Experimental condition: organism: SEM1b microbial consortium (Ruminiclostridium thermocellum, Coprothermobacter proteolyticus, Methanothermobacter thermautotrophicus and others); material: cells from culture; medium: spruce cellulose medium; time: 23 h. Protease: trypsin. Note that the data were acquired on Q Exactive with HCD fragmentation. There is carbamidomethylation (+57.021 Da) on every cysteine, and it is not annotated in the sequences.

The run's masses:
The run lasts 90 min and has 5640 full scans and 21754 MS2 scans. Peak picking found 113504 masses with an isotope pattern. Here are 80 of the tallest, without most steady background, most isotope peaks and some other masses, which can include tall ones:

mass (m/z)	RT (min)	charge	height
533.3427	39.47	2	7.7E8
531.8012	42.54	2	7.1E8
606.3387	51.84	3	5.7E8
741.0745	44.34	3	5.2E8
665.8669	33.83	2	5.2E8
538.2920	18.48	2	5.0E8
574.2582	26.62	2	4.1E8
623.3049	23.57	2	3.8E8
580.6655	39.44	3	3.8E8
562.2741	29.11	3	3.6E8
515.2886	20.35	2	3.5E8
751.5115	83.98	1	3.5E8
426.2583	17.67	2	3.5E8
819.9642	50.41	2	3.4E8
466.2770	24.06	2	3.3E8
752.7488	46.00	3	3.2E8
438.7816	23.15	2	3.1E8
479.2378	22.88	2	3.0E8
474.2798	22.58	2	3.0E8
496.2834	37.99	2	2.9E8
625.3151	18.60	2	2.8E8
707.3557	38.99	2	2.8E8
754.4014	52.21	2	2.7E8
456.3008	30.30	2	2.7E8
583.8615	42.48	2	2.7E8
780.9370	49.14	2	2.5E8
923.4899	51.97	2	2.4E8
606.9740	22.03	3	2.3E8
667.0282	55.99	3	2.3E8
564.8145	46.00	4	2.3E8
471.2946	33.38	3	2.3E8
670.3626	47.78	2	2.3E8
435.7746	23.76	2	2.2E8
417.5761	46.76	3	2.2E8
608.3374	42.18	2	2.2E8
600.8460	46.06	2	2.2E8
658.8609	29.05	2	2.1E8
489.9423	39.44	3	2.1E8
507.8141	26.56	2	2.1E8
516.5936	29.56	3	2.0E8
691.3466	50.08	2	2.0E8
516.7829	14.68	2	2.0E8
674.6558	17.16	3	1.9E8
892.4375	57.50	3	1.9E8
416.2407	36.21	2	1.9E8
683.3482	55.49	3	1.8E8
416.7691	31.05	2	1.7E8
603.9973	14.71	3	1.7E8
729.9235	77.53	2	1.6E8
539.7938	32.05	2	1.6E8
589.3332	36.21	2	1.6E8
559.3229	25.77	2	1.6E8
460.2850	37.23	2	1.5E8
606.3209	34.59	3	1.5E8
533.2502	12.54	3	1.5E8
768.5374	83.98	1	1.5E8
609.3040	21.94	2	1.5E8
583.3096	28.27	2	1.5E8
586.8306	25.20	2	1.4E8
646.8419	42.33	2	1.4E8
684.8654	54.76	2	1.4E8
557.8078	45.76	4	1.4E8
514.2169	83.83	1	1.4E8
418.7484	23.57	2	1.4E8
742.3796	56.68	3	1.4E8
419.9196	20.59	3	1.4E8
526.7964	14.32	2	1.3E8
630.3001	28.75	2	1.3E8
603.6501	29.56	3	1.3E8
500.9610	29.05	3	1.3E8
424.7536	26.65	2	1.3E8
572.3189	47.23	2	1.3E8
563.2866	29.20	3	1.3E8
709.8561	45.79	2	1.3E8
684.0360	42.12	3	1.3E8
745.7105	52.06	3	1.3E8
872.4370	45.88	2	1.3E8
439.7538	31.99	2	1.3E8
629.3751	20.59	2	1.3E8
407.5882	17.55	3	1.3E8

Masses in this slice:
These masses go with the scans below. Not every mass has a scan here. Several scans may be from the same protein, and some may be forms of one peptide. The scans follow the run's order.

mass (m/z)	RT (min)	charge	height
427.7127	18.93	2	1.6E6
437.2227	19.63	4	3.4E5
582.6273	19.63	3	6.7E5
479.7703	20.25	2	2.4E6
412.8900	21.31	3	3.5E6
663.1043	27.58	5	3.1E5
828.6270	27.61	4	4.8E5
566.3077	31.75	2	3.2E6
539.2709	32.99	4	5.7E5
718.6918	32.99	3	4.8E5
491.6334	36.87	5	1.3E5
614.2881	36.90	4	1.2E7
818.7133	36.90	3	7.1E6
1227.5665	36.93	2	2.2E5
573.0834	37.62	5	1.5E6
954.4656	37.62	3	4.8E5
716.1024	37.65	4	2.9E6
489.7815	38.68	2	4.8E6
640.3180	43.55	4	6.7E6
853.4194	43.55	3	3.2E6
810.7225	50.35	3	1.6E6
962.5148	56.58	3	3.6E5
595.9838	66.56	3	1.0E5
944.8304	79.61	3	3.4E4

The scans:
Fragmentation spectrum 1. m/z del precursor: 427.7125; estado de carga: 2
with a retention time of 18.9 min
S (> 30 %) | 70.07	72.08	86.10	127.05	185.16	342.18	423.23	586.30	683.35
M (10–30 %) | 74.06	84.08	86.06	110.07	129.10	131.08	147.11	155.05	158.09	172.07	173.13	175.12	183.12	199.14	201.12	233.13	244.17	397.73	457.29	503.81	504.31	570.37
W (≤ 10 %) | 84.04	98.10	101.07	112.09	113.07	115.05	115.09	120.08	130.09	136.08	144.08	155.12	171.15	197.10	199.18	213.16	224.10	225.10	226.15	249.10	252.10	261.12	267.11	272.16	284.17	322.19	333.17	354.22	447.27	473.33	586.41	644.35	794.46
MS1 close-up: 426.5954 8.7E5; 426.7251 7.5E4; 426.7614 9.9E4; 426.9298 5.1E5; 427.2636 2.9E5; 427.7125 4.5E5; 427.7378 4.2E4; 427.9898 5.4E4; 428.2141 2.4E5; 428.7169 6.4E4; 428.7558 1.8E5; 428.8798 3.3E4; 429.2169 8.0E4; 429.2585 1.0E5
Assigned peaks:
175.12 → y1 +R
322.19 → y2 +F
423.23 → y3 +T
586.30 → y4 +Y
683.35 → y5 +P
342.18 → y5²⁺
172.07 → b2 +GN
158.09 → y1-NH3
333.17 → y5-H2O²⁺
155.05 → b2-NH3
252.10 → b3-NH3
144.08 → a2
70.07 → imm. P
74.06 → imm. T
112.09 → imm. R-NH3
120.08 → imm. F
136.08 → imm. Y
Match: GNPYTFR
Conf.: 0.98
Alternatives: none
Source protein: Extracellular ligand-binding receptor (TEPIRE1_1887, F4LX83, Tepidanaerobacter acetatoxydans)

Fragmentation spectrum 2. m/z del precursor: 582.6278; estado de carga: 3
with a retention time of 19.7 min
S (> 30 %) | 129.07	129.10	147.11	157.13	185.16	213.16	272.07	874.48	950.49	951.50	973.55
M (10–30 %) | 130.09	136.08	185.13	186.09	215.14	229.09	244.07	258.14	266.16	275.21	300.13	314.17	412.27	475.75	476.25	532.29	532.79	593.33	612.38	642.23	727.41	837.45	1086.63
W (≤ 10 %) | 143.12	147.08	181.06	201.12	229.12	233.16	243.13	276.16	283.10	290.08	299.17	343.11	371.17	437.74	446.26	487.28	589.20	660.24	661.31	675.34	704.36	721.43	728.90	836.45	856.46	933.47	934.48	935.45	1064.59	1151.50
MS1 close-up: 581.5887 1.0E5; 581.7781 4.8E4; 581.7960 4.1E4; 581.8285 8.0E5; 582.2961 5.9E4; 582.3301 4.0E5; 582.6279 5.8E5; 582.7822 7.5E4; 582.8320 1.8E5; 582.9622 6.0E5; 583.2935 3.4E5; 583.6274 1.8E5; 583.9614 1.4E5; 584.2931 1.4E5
Assigned peaks:
147.11 → y1 +K
275.21 → y2 +K
412.27 → y3 +H
612.38 → y5 +TV
727.41 → y6 +D
874.48 → y7 +F
437.74 → y7²⁺
973.55 → y8 +V
487.28 → y8²⁺
1086.63 → y9 +L
728.90 → y13²⁺
290.08 → b2 +EC
589.20 → b5 +ANN
660.24 → b6 +A
129.10 → y1-H2O
130.09 → y1-NH3
856.46 → y7-H2O
272.07 → b2-H2O
343.11 → b3-H2O
642.23 → b6-H2O
299.17 → NAL internal
300.13 → ANN internal
371.17 → ANNA internal
Match: ECANNALVFDTVHKK
Conf.: 0.99
Alternatives: none
Source protein: Ferredoxin (Cthe_1546, A3DFP4, Acetivibrio thermocellus)

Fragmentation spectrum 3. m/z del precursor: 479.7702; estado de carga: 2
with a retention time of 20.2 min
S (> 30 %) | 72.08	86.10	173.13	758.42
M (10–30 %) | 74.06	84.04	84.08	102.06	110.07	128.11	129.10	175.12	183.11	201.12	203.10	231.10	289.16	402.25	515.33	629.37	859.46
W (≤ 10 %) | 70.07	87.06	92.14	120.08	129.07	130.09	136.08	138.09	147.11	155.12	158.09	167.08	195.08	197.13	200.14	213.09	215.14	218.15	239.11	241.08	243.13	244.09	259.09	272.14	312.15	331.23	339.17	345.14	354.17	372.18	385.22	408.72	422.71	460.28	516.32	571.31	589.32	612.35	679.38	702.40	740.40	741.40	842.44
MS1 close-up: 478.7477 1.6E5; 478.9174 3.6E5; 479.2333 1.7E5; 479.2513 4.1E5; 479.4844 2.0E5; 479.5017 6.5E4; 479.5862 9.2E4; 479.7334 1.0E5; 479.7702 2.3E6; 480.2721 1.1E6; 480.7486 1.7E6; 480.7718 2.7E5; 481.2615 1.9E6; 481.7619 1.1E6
Assigned peaks:
175.12 → y1 +R
289.16 → y2 +N
402.25 → y3 +L
515.33 → y4 +I
629.37 → y5 +N
758.42 → y6 +E
201.12 → b2 +LS
158.09 → y1-NH3
272.14 → y2-NH3
385.22 → y3-NH3
612.35 → y5-NH3
740.40 → y6-H2O
183.11 → b2-H2O
312.15 → b3-H2O
173.13 → a2
244.09 → EN internal
84.04 → imm. E-H2O
86.10 → imm. L/I
87.06 → imm. N
102.06 → imm. E
Match: LSENILNR
Conf.: 0.98
Alternatives: none
Source protein: Thermostable beta-glucosidase B (bglB, P14002, Acetivibrio thermocellus)

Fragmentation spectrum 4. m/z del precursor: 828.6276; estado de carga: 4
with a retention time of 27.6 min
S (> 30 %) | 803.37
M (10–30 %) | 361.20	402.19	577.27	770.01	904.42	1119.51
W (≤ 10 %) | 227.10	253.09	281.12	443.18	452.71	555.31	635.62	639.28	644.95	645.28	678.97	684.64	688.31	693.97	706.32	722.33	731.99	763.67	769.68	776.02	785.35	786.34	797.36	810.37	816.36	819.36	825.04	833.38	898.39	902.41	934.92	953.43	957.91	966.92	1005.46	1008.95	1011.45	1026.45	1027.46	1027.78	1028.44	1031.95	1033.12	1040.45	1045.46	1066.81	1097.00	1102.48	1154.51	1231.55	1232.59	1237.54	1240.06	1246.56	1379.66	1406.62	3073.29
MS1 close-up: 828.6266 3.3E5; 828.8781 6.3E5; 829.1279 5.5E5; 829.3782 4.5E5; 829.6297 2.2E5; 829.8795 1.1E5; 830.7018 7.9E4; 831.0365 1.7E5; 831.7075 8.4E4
Assigned peaks:
361.20 → y2 +WR
577.27 → y4 +SE
706.32 → y5 +E
803.37 → y6 +P
402.19 → y6²⁺
904.42 → y7 +T
452.71 → y7²⁺
1005.46 → y8 +T
1119.51 → y9 +N
1232.59 → y10 +I
1379.66 → y11 +F
953.43 → y15²⁺
1240.06 → y20²⁺
1033.12 → y25³⁺
1066.81 → y26³⁺ +T
833.38 → b7
1045.46 → b9 +PD
1406.62 → b12 +FVD
898.39 → b15²⁺ +HHD
966.92 → b16²⁺ +H
644.95 → b16³⁺
1040.45 → b17²⁺ +F
693.97 → b17³⁺
1097.00 → b18²⁺ +I
769.68 → b19³⁺ +N
688.31 → y5-H2O
785.35 → y6-H2O
786.34 → y6-NH3
1102.48 → y9-NH3
1231.55 → y20-NH3²⁺
1027.46 → b9-H2O
1028.44 → b9-NH3
957.91 → b16-H2O²⁺
227.10 → PE internal
253.09 → DH internal
443.18 → PESE internal
645.28 → b16³⁺ iso1
770.01 → b19³⁺ iso1
Match: LTDNM(ox)NKPDFVDHHDHFINTTPESEWR
Conf.: 0.99
Alternatives: none
Source protein: Ferredoxin (Cthe_1546, A3DFP4, Acetivibrio thermocellus)

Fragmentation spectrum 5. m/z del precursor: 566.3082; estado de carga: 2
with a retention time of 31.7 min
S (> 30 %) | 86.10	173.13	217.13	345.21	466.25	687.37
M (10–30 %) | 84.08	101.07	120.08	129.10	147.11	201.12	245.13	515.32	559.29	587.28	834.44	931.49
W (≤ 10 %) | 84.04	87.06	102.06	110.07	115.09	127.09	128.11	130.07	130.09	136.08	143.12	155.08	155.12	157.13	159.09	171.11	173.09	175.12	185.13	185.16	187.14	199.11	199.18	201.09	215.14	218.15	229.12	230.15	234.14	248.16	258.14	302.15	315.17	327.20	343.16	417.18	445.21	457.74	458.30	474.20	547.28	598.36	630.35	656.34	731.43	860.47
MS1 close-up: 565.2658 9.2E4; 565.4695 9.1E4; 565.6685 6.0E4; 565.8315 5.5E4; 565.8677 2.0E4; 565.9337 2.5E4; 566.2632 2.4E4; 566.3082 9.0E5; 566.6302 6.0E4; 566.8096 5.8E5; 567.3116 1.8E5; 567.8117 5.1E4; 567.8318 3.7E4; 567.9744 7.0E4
Assigned peaks:
147.11 → y1 +K
248.16 → y2 +T
345.21 → y3 +P
458.30 → y4 +L
515.32 → y5 +G
630.35 → y6 +D
687.37 → y7 +G
834.44 → y8 +F
931.49 → y9 +P
466.25 → y9²⁺
201.12 → b2 +TV
129.10 → y1-H2O
130.09 → y1-NH3
230.15 → y2-H2O
327.20 → y3-H2O
173.13 → a2
143.12 → GL-CO internal
171.11 → GL internal
199.11 → PT internal
217.13 → PF-CO internal
245.13 → PF internal
302.15 → PFG internal
343.16 → GDGL internal
417.18 → PFGD internal
474.20 → PFGDG internal
587.28 → PFGDGL internal
84.08 → imm. K-NH3
86.10 → imm. L/I
120.08 → imm. F
Match: TVPFGDGLPTK
Conf.: 0.99
Alternatives: none
Source protein: Ferredoxin (Cthe_1546, A3DFP4, Acetivibrio thermocellus)

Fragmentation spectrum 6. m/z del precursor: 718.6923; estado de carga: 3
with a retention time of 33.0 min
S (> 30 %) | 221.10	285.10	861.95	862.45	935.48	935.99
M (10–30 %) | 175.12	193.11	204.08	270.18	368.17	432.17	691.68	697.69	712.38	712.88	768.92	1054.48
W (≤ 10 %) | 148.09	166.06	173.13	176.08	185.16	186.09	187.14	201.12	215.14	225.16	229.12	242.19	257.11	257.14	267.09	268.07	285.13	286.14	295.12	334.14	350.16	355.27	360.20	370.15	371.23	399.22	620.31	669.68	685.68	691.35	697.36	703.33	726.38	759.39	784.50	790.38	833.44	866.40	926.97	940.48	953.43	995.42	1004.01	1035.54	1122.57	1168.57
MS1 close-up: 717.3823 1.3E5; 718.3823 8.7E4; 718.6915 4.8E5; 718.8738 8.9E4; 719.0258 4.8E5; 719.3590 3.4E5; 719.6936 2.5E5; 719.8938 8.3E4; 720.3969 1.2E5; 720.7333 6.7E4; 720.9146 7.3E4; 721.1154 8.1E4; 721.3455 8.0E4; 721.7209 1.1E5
Assigned peaks:
175.12 → y1 +R
620.31 → y5
712.38 → y12²⁺
768.92 → y13²⁺ +L
833.44 → y14²⁺ +E
861.95 → y15²⁺ +G
935.48 → y16²⁺ +F
1004.01 → y17²⁺ +H
669.68 → y17³⁺
285.10 → b2 +M(ox)H
432.17 → b3 +F
759.39 → y6-NH3
1035.54 → y8-NH3
1122.57 → y9-NH3
926.97 → y16-NH3²⁺
221.10 → b2-CH4SO
267.09 → b2-H2O
368.17 → b3-CH4SO
257.11 → a2
697.36 → precursor-CH4SO³⁺
334.14 → FGE internal
697.69 → precursor-CH4SO³⁺ iso1
712.88 → y12²⁺ iso1
862.45 → y15²⁺ iso1
935.99 → y16²⁺ iso1
Match: M(ox)HFGELGNISYLRPNYAR
Conf.: 0.90
Alternatives: none
Source protein: Ferredoxin (Cthe_1546, A3DFP4, Acetivibrio thermocellus)
Likely interfering peptide: VGLITSYEVDGQR (2+, m/z 718.87): b3 270.18, y3 360.20, y6 703.33, y7 866.40, y8 953.43, y9 1054.48

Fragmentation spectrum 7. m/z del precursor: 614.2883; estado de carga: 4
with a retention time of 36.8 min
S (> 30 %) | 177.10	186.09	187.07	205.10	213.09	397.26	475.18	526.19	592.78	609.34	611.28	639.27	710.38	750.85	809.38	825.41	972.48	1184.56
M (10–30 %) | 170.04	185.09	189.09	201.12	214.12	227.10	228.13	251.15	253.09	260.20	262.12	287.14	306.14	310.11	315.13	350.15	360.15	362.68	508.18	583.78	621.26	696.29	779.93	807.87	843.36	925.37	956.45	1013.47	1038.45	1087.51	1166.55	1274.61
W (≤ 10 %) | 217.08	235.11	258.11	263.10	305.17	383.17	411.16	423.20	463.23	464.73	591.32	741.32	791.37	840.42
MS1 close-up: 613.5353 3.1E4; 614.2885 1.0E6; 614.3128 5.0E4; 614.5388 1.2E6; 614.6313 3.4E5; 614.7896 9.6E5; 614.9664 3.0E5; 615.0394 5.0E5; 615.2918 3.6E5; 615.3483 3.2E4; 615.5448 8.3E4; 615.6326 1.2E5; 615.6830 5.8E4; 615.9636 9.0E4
Assigned peaks:
260.20 → y2 +IK
397.26 → y3 +H
609.34 → y5 +PD
305.17 → y5²⁺
710.38 → y6 +T
825.41 → y7 +D
972.48 → y8 +F
1087.51 → y9 +D
1184.56 → y10 +P
592.78 → y10²⁺
217.08 → b2 +SE
591.32 → y5-H2O
1166.55 → y10-H2O
583.78 → y10-H2O²⁺
189.09 → a2
177.10 → GF-CO internal
185.09 → PD-CO internal
186.09 → GAG internal
187.07 → EG internal
205.10 → GF internal
213.09 → PD internal
227.10 → EP internal
235.11 → DF-CO internal
251.15 → HI internal
253.09 → DH internal
258.11 → AGE internal
262.12 → GFG internal
263.10 → DF internal
315.13 → GAGE internal
350.15 → PDH internal
360.15 → PDF internal
463.23 → PDHI internal
475.18 → PDFD internal
Match: SEGIDIIGFGAGEPDFDTPDHIK plus an aluminium ion in place of three protons (+23.958 Da), site not determined
Conf.: 0.90
Alternatives: none
Source protein: Aminotransferase (Cthe_0755, A3DDG1, Acetivibrio thermocellus)

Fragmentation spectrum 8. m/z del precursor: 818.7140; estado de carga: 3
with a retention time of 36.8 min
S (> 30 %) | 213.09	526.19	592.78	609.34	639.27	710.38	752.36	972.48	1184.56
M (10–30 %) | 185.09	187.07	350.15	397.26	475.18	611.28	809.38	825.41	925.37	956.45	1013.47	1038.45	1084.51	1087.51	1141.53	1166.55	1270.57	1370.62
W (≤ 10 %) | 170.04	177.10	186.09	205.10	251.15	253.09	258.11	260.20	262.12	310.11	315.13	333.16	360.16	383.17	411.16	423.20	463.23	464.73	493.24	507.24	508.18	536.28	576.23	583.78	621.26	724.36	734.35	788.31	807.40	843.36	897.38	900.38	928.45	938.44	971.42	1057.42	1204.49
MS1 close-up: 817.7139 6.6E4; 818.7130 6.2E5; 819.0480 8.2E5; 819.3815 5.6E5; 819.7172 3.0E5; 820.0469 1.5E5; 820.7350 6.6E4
Same neutral mass as scan 7, in a different charge state and at about the same time. Shared peaks include that scan's y3, y5, y6, y7, y8, y9, y10 and y10²⁺.
Assigned peaks:
260.20 → y2 +IK
397.26 → y3 +H
609.34 → y5 +PD
710.38 → y6 +T
825.41 → y7 +D
972.48 → y8 +F
1087.51 → y9 +D
1184.56 → y10 +P
592.78 → y10²⁺
1370.62 → y12 +GE
807.40 → y7-H2O
1166.55 → y10-H2O
583.78 → y10-H2O²⁺
177.10 → GF-CO internal
185.09 → PD-CO internal
186.09 → GAG internal
187.07 → EG internal
205.10 → GF internal
213.09 → PD internal
251.15 → HI internal
253.09 → DH internal
258.11 → AGE internal
262.12 → GFG internal
315.13 → GAGE internal
333.16 → GFGA internal
350.15 → PDH internal
360.16 → PDF internal
463.23 → PDHI internal
475.18 → PDFD internal
576.23 → PDFDT internal
Match: SEGIDIIGFGAGEPDFDTPDHIK with an aluminium ion in place of three protons (+23.958 Da); the site is not settled
Conf.: 0.90
Alternatives: none
Source protein: Aminotransferase (Cthe_0755, A3DDG1, Acetivibrio thermocellus)

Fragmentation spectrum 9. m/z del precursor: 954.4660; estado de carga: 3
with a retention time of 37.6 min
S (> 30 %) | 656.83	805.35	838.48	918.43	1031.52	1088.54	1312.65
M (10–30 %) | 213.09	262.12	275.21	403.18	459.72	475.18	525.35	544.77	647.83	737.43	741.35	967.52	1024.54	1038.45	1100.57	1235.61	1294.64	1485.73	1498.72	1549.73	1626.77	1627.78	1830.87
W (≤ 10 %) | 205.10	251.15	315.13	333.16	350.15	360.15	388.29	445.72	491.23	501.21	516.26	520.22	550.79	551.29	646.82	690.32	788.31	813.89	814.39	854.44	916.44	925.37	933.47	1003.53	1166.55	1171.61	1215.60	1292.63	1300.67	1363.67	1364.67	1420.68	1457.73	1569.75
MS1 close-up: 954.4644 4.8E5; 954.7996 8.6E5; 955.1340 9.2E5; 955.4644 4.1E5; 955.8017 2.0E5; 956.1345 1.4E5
Assigned peaks:
275.21 → y2 +KK
388.29 → y3 +I
525.35 → y4 +H
737.43 → y6 +PD
838.48 → y7 +T
1100.57 → y9 +FD
550.79 → y9²⁺
1215.60 → y10 +D
1312.65 → y11 +P
656.83 → y11²⁺
1498.72 → y13 +GE
1569.75 → y14 +A
1626.77 → y15 +G
813.89 → y15²⁺
1830.87 → y17 +GF
520.22 → b4
690.32 → b6 +GI
805.35 → b7 +D
403.18 → b7²⁺
918.43 → b8 +I
459.72 → b8²⁺
1031.52 → b9 +I
516.26 → b9²⁺
1088.54 → b10 +G
544.77 → b10²⁺
1235.61 → b11 +F
1292.63 → b12 +G
646.82 → b12²⁺
1363.67 → b13 +A
1420.68 → b14 +G
1549.73 → b15 +E
1294.64 → y11-H2O
647.83 → y11-H2O²⁺
741.35 → y13-NH3²⁺
854.44 → b8-CH4SO
967.52 → b9-CH4SO
1024.54 → b10-CH4SO
1171.61 → b11-CH4SO
1485.73 → b15-CH4SO
1003.53 → a9
205.10 → GF internal
213.09 → PD internal
251.15 → HI internal
262.12 → GFG internal
315.13 → GAGE internal
333.16 → GFGA internal
350.15 → PDH internal
360.15 → PDF internal
475.18 → PDFD internal
551.29 → y9²⁺ iso1
814.39 → y15²⁺ iso1
1364.67 → b13 iso1
1627.78 → y15 iso1
Match: M(ox)RSEGIDIIGFGAGEPDFDTPDHIKK
Conf.: 0.99
Alternatives: none
Source protein: Aminotransferase (Cthe_0755, A3DDG1, Acetivibrio thermocellus)

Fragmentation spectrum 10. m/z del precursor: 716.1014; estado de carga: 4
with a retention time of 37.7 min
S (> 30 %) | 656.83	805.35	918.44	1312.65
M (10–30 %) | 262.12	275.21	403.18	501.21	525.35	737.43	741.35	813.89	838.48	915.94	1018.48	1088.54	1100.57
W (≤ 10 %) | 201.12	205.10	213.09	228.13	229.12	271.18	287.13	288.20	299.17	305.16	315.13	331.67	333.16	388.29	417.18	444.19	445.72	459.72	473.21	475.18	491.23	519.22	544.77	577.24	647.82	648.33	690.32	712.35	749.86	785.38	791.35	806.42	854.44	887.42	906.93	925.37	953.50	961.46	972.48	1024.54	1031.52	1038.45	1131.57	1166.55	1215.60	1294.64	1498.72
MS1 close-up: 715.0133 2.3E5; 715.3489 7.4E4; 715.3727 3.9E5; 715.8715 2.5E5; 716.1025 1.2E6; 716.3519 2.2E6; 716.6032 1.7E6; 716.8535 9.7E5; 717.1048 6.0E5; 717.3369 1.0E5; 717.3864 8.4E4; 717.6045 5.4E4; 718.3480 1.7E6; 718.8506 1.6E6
The same neutral mass as scan 9, at another charge and at about the same time. Shared peaks include scan 9's y6, y7, y9, y10, y11, y11²⁺, y13 and y15²⁺.
Assigned peaks:
275.21 → y2 +KK
388.29 → y3 +I
525.35 → y4 +H
737.43 → y6 +PD
838.48 → y7 +T
953.50 → y8 +D
1100.57 → y9 +F
1215.60 → y10 +D
1312.65 → y11 +P
656.83 → y11²⁺
1498.72 → y13 +GE
749.86 → y13²⁺
785.38 → y14²⁺ +A
813.89 → y15²⁺ +G
887.42 → y16²⁺ +F
915.94 → y17²⁺ +G
972.48 → y18²⁺ +I
577.24 → b5
690.32 → b6 +I
805.35 → b7 +D
403.18 → b7²⁺
918.44 → b8 +I
459.72 → b8²⁺
1031.52 → b9 +I
1088.54 → b10 +G
544.77 → b10²⁺
1294.64 → y11-H2O
647.82 → y11-H2O²⁺
712.35 → y12-H2O²⁺
741.35 → y13-NH3²⁺
906.93 → y17-H2O²⁺
854.44 → b8-CH4SO
1024.54 → b10-CH4SO
201.12 → ID-CO internal
205.10 → GF internal
213.09 → PD internal
229.12 → ID internal
262.12 → GFG internal
315.13 → GAGE internal
333.16 → GFGA internal
475.18 → PDFD internal
648.33 → y11-H2O²⁺ iso1
Match: M(ox)RSEGIDIIGFGAGEPDFDTPDHIKK
Conf.: 0.99
Alternatives: none
Source protein: Aminotransferase (Cthe_0755, A3DDG1, Acetivibrio thermocellus)

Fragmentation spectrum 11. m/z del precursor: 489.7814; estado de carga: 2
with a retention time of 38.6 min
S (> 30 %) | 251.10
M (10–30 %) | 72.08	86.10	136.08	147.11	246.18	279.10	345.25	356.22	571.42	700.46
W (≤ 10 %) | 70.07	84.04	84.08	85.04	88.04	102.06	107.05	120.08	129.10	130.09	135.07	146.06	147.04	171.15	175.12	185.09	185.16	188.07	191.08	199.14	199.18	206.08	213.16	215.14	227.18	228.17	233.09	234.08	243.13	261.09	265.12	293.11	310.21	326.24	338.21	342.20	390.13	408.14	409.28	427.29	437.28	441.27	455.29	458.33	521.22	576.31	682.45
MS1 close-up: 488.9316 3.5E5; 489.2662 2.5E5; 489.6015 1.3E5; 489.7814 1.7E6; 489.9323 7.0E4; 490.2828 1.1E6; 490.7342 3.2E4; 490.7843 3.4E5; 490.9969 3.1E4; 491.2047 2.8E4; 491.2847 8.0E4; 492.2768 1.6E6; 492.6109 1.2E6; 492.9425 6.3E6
Assigned peaks:
147.11 → y1 +K
246.18 → y2 +V
345.25 → y3 +V
458.33 → y4 +I
571.42 → y5 +L
700.46 → y6 +E
279.10 → b2 +DY
408.14 → b3 +E
521.22 → b4 +L
129.10 → y1-H2O
130.09 → y1-NH3
228.17 → y2-H2O
682.45 → y6-H2O
261.09 → b2-H2O
390.13 → b3-H2O
88.04 → a1
251.10 → a2
171.15 → VV-CO internal
185.16 → IV-CO internal
199.14 → VV internal
199.18 → LI-CO internal
213.16 → IV internal
215.14 → EL-CO internal
227.18 → LI internal
243.13 → EL internal
265.12 → YE-CO internal
293.11 → YE internal
326.24 → LIV internal
338.21 → ELI-H2O internal
356.22 → ELI internal
455.29 → ELIV internal
72.08 → imm. V
84.04 → imm. E-H2O
84.08 → imm. K-NH3
86.10 → imm. L/I
102.06 → imm. E
136.08 → imm. Y
Match: DYELIVVK
Conf.: 0.99
Alternatives: none
Source protein: Ferredoxin (Cthe_1546, A3DFP4, Acetivibrio thermocellus)

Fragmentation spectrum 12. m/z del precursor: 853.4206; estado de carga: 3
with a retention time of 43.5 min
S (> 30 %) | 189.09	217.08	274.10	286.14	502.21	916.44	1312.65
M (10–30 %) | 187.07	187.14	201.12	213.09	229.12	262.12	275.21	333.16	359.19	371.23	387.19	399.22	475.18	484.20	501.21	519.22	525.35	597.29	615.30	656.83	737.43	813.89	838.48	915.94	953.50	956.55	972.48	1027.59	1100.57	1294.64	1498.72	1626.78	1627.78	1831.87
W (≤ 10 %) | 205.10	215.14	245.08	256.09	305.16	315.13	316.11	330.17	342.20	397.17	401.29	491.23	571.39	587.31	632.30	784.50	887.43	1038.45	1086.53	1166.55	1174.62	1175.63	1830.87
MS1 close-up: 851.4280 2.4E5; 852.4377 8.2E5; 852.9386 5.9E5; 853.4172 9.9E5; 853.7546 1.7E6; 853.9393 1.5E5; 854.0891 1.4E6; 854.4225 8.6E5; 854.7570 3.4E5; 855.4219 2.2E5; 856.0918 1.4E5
Compared with scan 9, this peptide measures about 303.14 Da lighter. Shared peaks include that scan's y7, y9, y11, y11²⁺, y13, y15, y15²⁺ and y17. Shifted by that mass: scan 9's b4 to 217.08 (b2 here), b6 to 387.19 (b4 here), b7 to 502.21 (b5 here), b8 to 615.30 (b6 here).
Assigned peaks:
275.21 → y2 +KK
525.35 → y4 +HI
737.43 → y6 +PD
838.48 → y7 +T
953.50 → y8 +D
1100.57 → y9 +F
1312.65 → y11 +PD
656.83 → y11²⁺
1498.72 → y13 +GE
1626.78 → y15 +GA
813.89 → y15²⁺
887.43 → y16²⁺ +F
1830.87 → y17 +G
915.94 → y17²⁺
972.48 → y18²⁺ +I
1086.53 → y20²⁺ +DI
217.08 → b2 +SE
274.10 → b3 +G
387.19 → b4 +I
502.21 → b5 +D
615.30 → b6 +I
1294.64 → y11-H2O
256.09 → b3-H2O
484.20 → b5-H2O
597.29 → b6-H2O
189.09 → a2
359.19 → a4
587.31 → a6
187.07 → EG internal
201.12 → ID-CO internal
205.10 → GF internal
213.09 → PD internal
229.12 → ID internal
262.12 → GFG internal
286.14 → GID internal
315.13 → GAGE internal
333.16 → GFGA internal
342.20 → IDI internal
399.22 → GIDI internal
475.18 → PDFD internal
916.44 → y17²⁺ iso1
1627.78 → y15 iso1
1831.87 → y17 iso1
Match: SEGIDIIGFGAGEPDFDTPDHIKK
Conf.: 0.99
Alternatives: none
Source protein: Aminotransferase (Cthe_0755, A3DDG1, Acetivibrio thermocellus)
Likely interfering peptide: TLDEAM(ox)AGDNVGLLLR (2+, m/z 852.44): b2 215.14, b3 330.17, y3 401.29, y5 571.39, y7 784.50, y9 956.55, y10 1027.59, y11 1174.62

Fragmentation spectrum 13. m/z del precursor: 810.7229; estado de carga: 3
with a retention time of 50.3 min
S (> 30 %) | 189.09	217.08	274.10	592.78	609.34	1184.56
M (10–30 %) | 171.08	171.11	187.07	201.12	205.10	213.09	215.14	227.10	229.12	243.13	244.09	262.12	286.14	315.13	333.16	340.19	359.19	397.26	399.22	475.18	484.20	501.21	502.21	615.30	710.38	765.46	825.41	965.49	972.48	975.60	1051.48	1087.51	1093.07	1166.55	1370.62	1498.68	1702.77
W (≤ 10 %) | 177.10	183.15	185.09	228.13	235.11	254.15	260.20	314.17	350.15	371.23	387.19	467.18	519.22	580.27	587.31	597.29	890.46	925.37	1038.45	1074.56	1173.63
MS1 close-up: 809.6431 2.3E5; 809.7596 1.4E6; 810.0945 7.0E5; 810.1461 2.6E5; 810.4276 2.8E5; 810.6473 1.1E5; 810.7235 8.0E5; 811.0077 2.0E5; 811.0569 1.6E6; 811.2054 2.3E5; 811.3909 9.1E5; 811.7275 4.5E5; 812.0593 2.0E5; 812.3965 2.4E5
Compared with scan 8, the neutral mass is about 23.97 Da lighter. The peaks in common include scan 8's y5, y6, y7, y8, y9, y10, y10²⁺ and y12.
Assigned peaks:
260.20 → y2 +IK
397.26 → y3 +H
609.34 → y5 +PD
710.38 → y6 +T
825.41 → y7 +D
972.48 → y8 +F
1087.51 → y9 +D
1184.56 → y10 +P
592.78 → y10²⁺
1370.62 → y12 +GE
1498.68 → y14 +GA
1702.77 → y16 +GF
217.08 → b2 +SE
274.10 → b3 +G
387.19 → b4 +I
502.21 → b5 +D
615.30 → b6 +I
1166.55 → y10-H2O
484.20 → b5-H2O
597.29 → b6-H2O
189.09 → a2
359.19 → a4
587.31 → a6
171.11 → GI internal
177.10 → GF-CO internal
185.09 → PD-CO internal
187.07 → EG internal
201.12 → ID-CO internal
205.10 → GF internal
213.09 → PD internal
227.10 → EP internal
229.12 → ID internal
262.12 → GFG internal
286.14 → GID internal
315.13 → GAGE internal
333.16 → GFGA internal
350.15 → PDH internal
399.22 → GIDI internal
475.18 → PDFD internal
Match: SEGIDIIGFGAGEPDFDTPDHIK
Conf.: 0.99
Alternatives: none
Source protein: Aminotransferase (Cthe_0755, A3DDG1, Acetivibrio thermocellus)

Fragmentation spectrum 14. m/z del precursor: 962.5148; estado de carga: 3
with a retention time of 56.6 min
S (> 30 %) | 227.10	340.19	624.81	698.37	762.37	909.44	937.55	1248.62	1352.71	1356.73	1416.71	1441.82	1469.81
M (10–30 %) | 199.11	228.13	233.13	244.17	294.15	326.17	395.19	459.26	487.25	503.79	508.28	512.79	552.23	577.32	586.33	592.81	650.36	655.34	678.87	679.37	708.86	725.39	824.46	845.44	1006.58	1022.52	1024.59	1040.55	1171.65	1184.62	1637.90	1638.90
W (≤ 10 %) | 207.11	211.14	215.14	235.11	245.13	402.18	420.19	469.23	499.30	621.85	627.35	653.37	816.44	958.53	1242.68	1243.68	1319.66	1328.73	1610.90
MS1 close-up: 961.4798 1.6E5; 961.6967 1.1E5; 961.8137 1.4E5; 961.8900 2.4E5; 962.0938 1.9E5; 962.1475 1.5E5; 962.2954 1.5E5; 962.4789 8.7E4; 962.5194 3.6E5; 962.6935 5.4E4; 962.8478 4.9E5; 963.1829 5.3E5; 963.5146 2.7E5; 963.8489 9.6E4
Assigned peaks: no ion series assigned
Match: none found

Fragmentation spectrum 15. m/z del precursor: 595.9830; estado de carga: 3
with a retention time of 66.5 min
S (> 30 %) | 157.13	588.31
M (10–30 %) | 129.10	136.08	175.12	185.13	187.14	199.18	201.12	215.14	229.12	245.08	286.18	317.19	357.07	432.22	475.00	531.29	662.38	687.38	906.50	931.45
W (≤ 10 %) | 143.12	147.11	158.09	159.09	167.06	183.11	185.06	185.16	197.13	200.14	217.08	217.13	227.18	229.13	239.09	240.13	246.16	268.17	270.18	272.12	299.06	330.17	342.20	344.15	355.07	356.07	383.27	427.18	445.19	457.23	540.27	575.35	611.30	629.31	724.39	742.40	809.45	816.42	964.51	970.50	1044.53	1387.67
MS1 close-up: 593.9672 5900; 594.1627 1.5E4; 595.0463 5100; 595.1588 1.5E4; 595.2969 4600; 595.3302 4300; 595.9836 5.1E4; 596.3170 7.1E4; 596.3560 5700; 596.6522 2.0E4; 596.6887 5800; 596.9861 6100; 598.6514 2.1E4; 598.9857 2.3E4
Assigned peaks:
175.12 → y1 +R
246.16 → y2 +A
317.19 → y3 +A
432.22 → y4 +D
531.29 → y5 +V
588.31 → y6 +G
687.38 → y7 +V
816.42 → y8 +E
931.45 → y9 +D
1044.53 → y10 +L
1387.67 → y13 +DDL
185.13 → b2 +AI
286.18 → b3 +T
629.31 → b6 +LDD
742.40 → b7 +L
970.50 → b9 +LD
158.09 → y1-NH3
229.13 → y2-NH3
268.17 → b3-H2O
611.30 → b6-H2O
724.39 → b7-H2O
157.13 → a2
187.14 → IT-CO internal
197.13 → IT-H2O internal
199.18 → LL-CO internal
201.12 → LD-CO internal
215.14 → IT internal
217.08 → DE-CO internal
227.18 → LL internal
229.12 → LD internal
245.08 → DE internal
272.12 → GVD internal
330.17 → TLD internal
342.20 → DLL internal
344.15 → LDD internal
445.19 → TLDD internal
457.23 → LDDL internal
Match: AITLDDLLDEVGVDAAR
Conf.: 0.99
Alternatives: none
Source protein: Arginine--tRNA ligase (argS, L7VV70, Thermoclostridium stercorarium)

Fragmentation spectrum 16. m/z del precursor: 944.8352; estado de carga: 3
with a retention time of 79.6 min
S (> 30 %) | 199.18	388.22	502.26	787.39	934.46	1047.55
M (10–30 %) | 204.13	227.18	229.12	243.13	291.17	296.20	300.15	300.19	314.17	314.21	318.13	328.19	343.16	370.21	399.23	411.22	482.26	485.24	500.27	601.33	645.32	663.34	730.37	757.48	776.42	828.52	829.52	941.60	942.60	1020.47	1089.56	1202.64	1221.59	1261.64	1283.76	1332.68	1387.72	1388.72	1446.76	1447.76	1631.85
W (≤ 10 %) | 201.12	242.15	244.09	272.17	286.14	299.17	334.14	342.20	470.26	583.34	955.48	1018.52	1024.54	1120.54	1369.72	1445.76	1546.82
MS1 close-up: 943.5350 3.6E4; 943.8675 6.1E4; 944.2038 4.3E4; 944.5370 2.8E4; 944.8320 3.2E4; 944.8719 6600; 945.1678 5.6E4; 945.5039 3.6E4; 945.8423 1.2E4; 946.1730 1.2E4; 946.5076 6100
Assigned peaks:
204.13 → y2 +GK
291.17 → y3 +S
388.22 → y4 +P
502.26 → y5 +N
601.33 → y6 +V
730.37 → y7 +E
787.39 → y8 +G
934.46 → y9 +F
1047.55 → y10 +L
1261.64 → y12 +DV
1332.68 → y13 +A
1445.76 → y14 +L
300.19 → b3 +SVL
500.27 → b5 +EA
663.34 → b6 +Y
776.42 → b7 +L
1018.52 → b10 +GGQ
1089.56 → b11 +A
1202.64 → b12 +L
1387.72 → b15 +GGA
370.21 → y4-H2O
485.24 → y5-NH3
411.22 → b4-H2O
482.26 → b5-H2O
645.32 → b6-H2O
1369.72 → b15-H2O
201.12 → EV-CO internal
229.12 → EV internal
242.15 → ALG internal
243.13 → LE internal
286.14 → ADV internal
299.17 → ALGG internal
300.15 → LAD internal
314.17 → LEA internal
328.19 → DVL internal
334.14 → FGE internal
342.20 → VLE internal
343.16 → EVN internal
399.23 → LADV internal
1388.72 → b15 iso1
Match: SVLEAYLGGQALGGALADVLFGEVNPSGK
Conf.: 0.99
Alternatives: none
Source protein: Thermostable beta-glucosidase B (bglB, P14002, Acetivibrio thermocellus)

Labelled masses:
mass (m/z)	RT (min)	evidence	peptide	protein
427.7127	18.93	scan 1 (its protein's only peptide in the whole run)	GNPYTFR	Extracellular ligand-binding receptor (F4LX83) (rests on one peptide)
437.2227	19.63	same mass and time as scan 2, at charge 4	ECANNALVFDTVHKK	Ferredoxin (A3DFP4)
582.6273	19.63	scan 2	ECANNALVFDTVHKK	Ferredoxin (A3DFP4)
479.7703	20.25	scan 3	LSENILNR	bglB
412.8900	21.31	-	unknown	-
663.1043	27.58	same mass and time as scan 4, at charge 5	LTDNM(ox)NKPDFVDHHDHFINTTPESEWR	Ferredoxin (A3DFP4)
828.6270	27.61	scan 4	LTDNM(ox)NKPDFVDHHDHFINTTPESEWR	Ferredoxin (A3DFP4)
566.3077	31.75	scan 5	TVPFGDGLPTK	Ferredoxin (A3DFP4)
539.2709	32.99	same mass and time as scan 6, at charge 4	M(ox)HFGELGNISYLRPNYAR	Ferredoxin (A3DFP4)
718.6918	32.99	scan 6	M(ox)HFGELGNISYLRPNYAR	Ferredoxin (A3DFP4)
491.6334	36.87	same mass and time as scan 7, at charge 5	SEGIDIIGFGAGEPDFDTPDHIK with an aluminium ion in place of three protons (+23.958 Da) (unlocalised)	Aminotransferase (A3DDG1)
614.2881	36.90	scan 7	SEGIDIIGFGAGEPDFDTPDHIK and an aluminium ion in place of three protons (+23.958 Da), position not fixed by the fragments	Aminotransferase (A3DDG1)
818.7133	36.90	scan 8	SEGIDIIGFGAGEPDFDTPDHIK with an aluminium ion in place of three protons (+23.958 Da) (unlocalised)	Aminotransferase (A3DDG1)
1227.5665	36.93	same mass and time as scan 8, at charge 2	SEGIDIIGFGAGEPDFDTPDHIK plus an aluminium ion in place of three protons (+23.958 Da), site not determined	Aminotransferase (A3DDG1)
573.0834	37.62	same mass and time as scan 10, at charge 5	M(ox)RSEGIDIIGFGAGEPDFDTPDHIKK	Aminotransferase (A3DDG1)
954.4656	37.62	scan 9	M(ox)RSEGIDIIGFGAGEPDFDTPDHIKK	Aminotransferase (A3DDG1)
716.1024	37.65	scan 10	M(ox)RSEGIDIIGFGAGEPDFDTPDHIKK	Aminotransferase (A3DDG1)
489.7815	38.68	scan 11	DYELIVVK	Ferredoxin (A3DFP4)
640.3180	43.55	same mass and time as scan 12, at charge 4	SEGIDIIGFGAGEPDFDTPDHIKK	Aminotransferase (A3DDG1)
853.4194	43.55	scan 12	SEGIDIIGFGAGEPDFDTPDHIKK	Aminotransferase (A3DDG1)
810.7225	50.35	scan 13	SEGIDIIGFGAGEPDFDTPDHIK	Aminotransferase (A3DDG1)
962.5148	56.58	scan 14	unknown	-
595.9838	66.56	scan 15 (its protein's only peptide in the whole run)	AITLDDLLDEVGVDAAR	argS (rests on one peptide)
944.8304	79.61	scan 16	SVLEAYLGGQALGGALADVLFGEVNPSGK	bglB

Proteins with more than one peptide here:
- Scans 2, 4, 5, 6 and 11: 5 peptides of Ferredoxin (Cthe_1546, A3DFP4, Acetivibrio thermocellus). These scans cover residues 13-23, 47-64, 207-221, 329-355 and 370-377 of its 377 residues.
- Scans 3 and 16: 2 peptides of Thermostable beta-glucosidase B (bglB, P14002, Acetivibrio thermocellus). These scans cover residues 270-277 and 467-495 of its 755 residues.
- Scans 7, 8, 9, 10, 12 and 13: 3 peptides of Aminotransferase (Cthe_0755, A3DDG1, Acetivibrio thermocellus). These scans cover residues 25-50 of its 395 residues.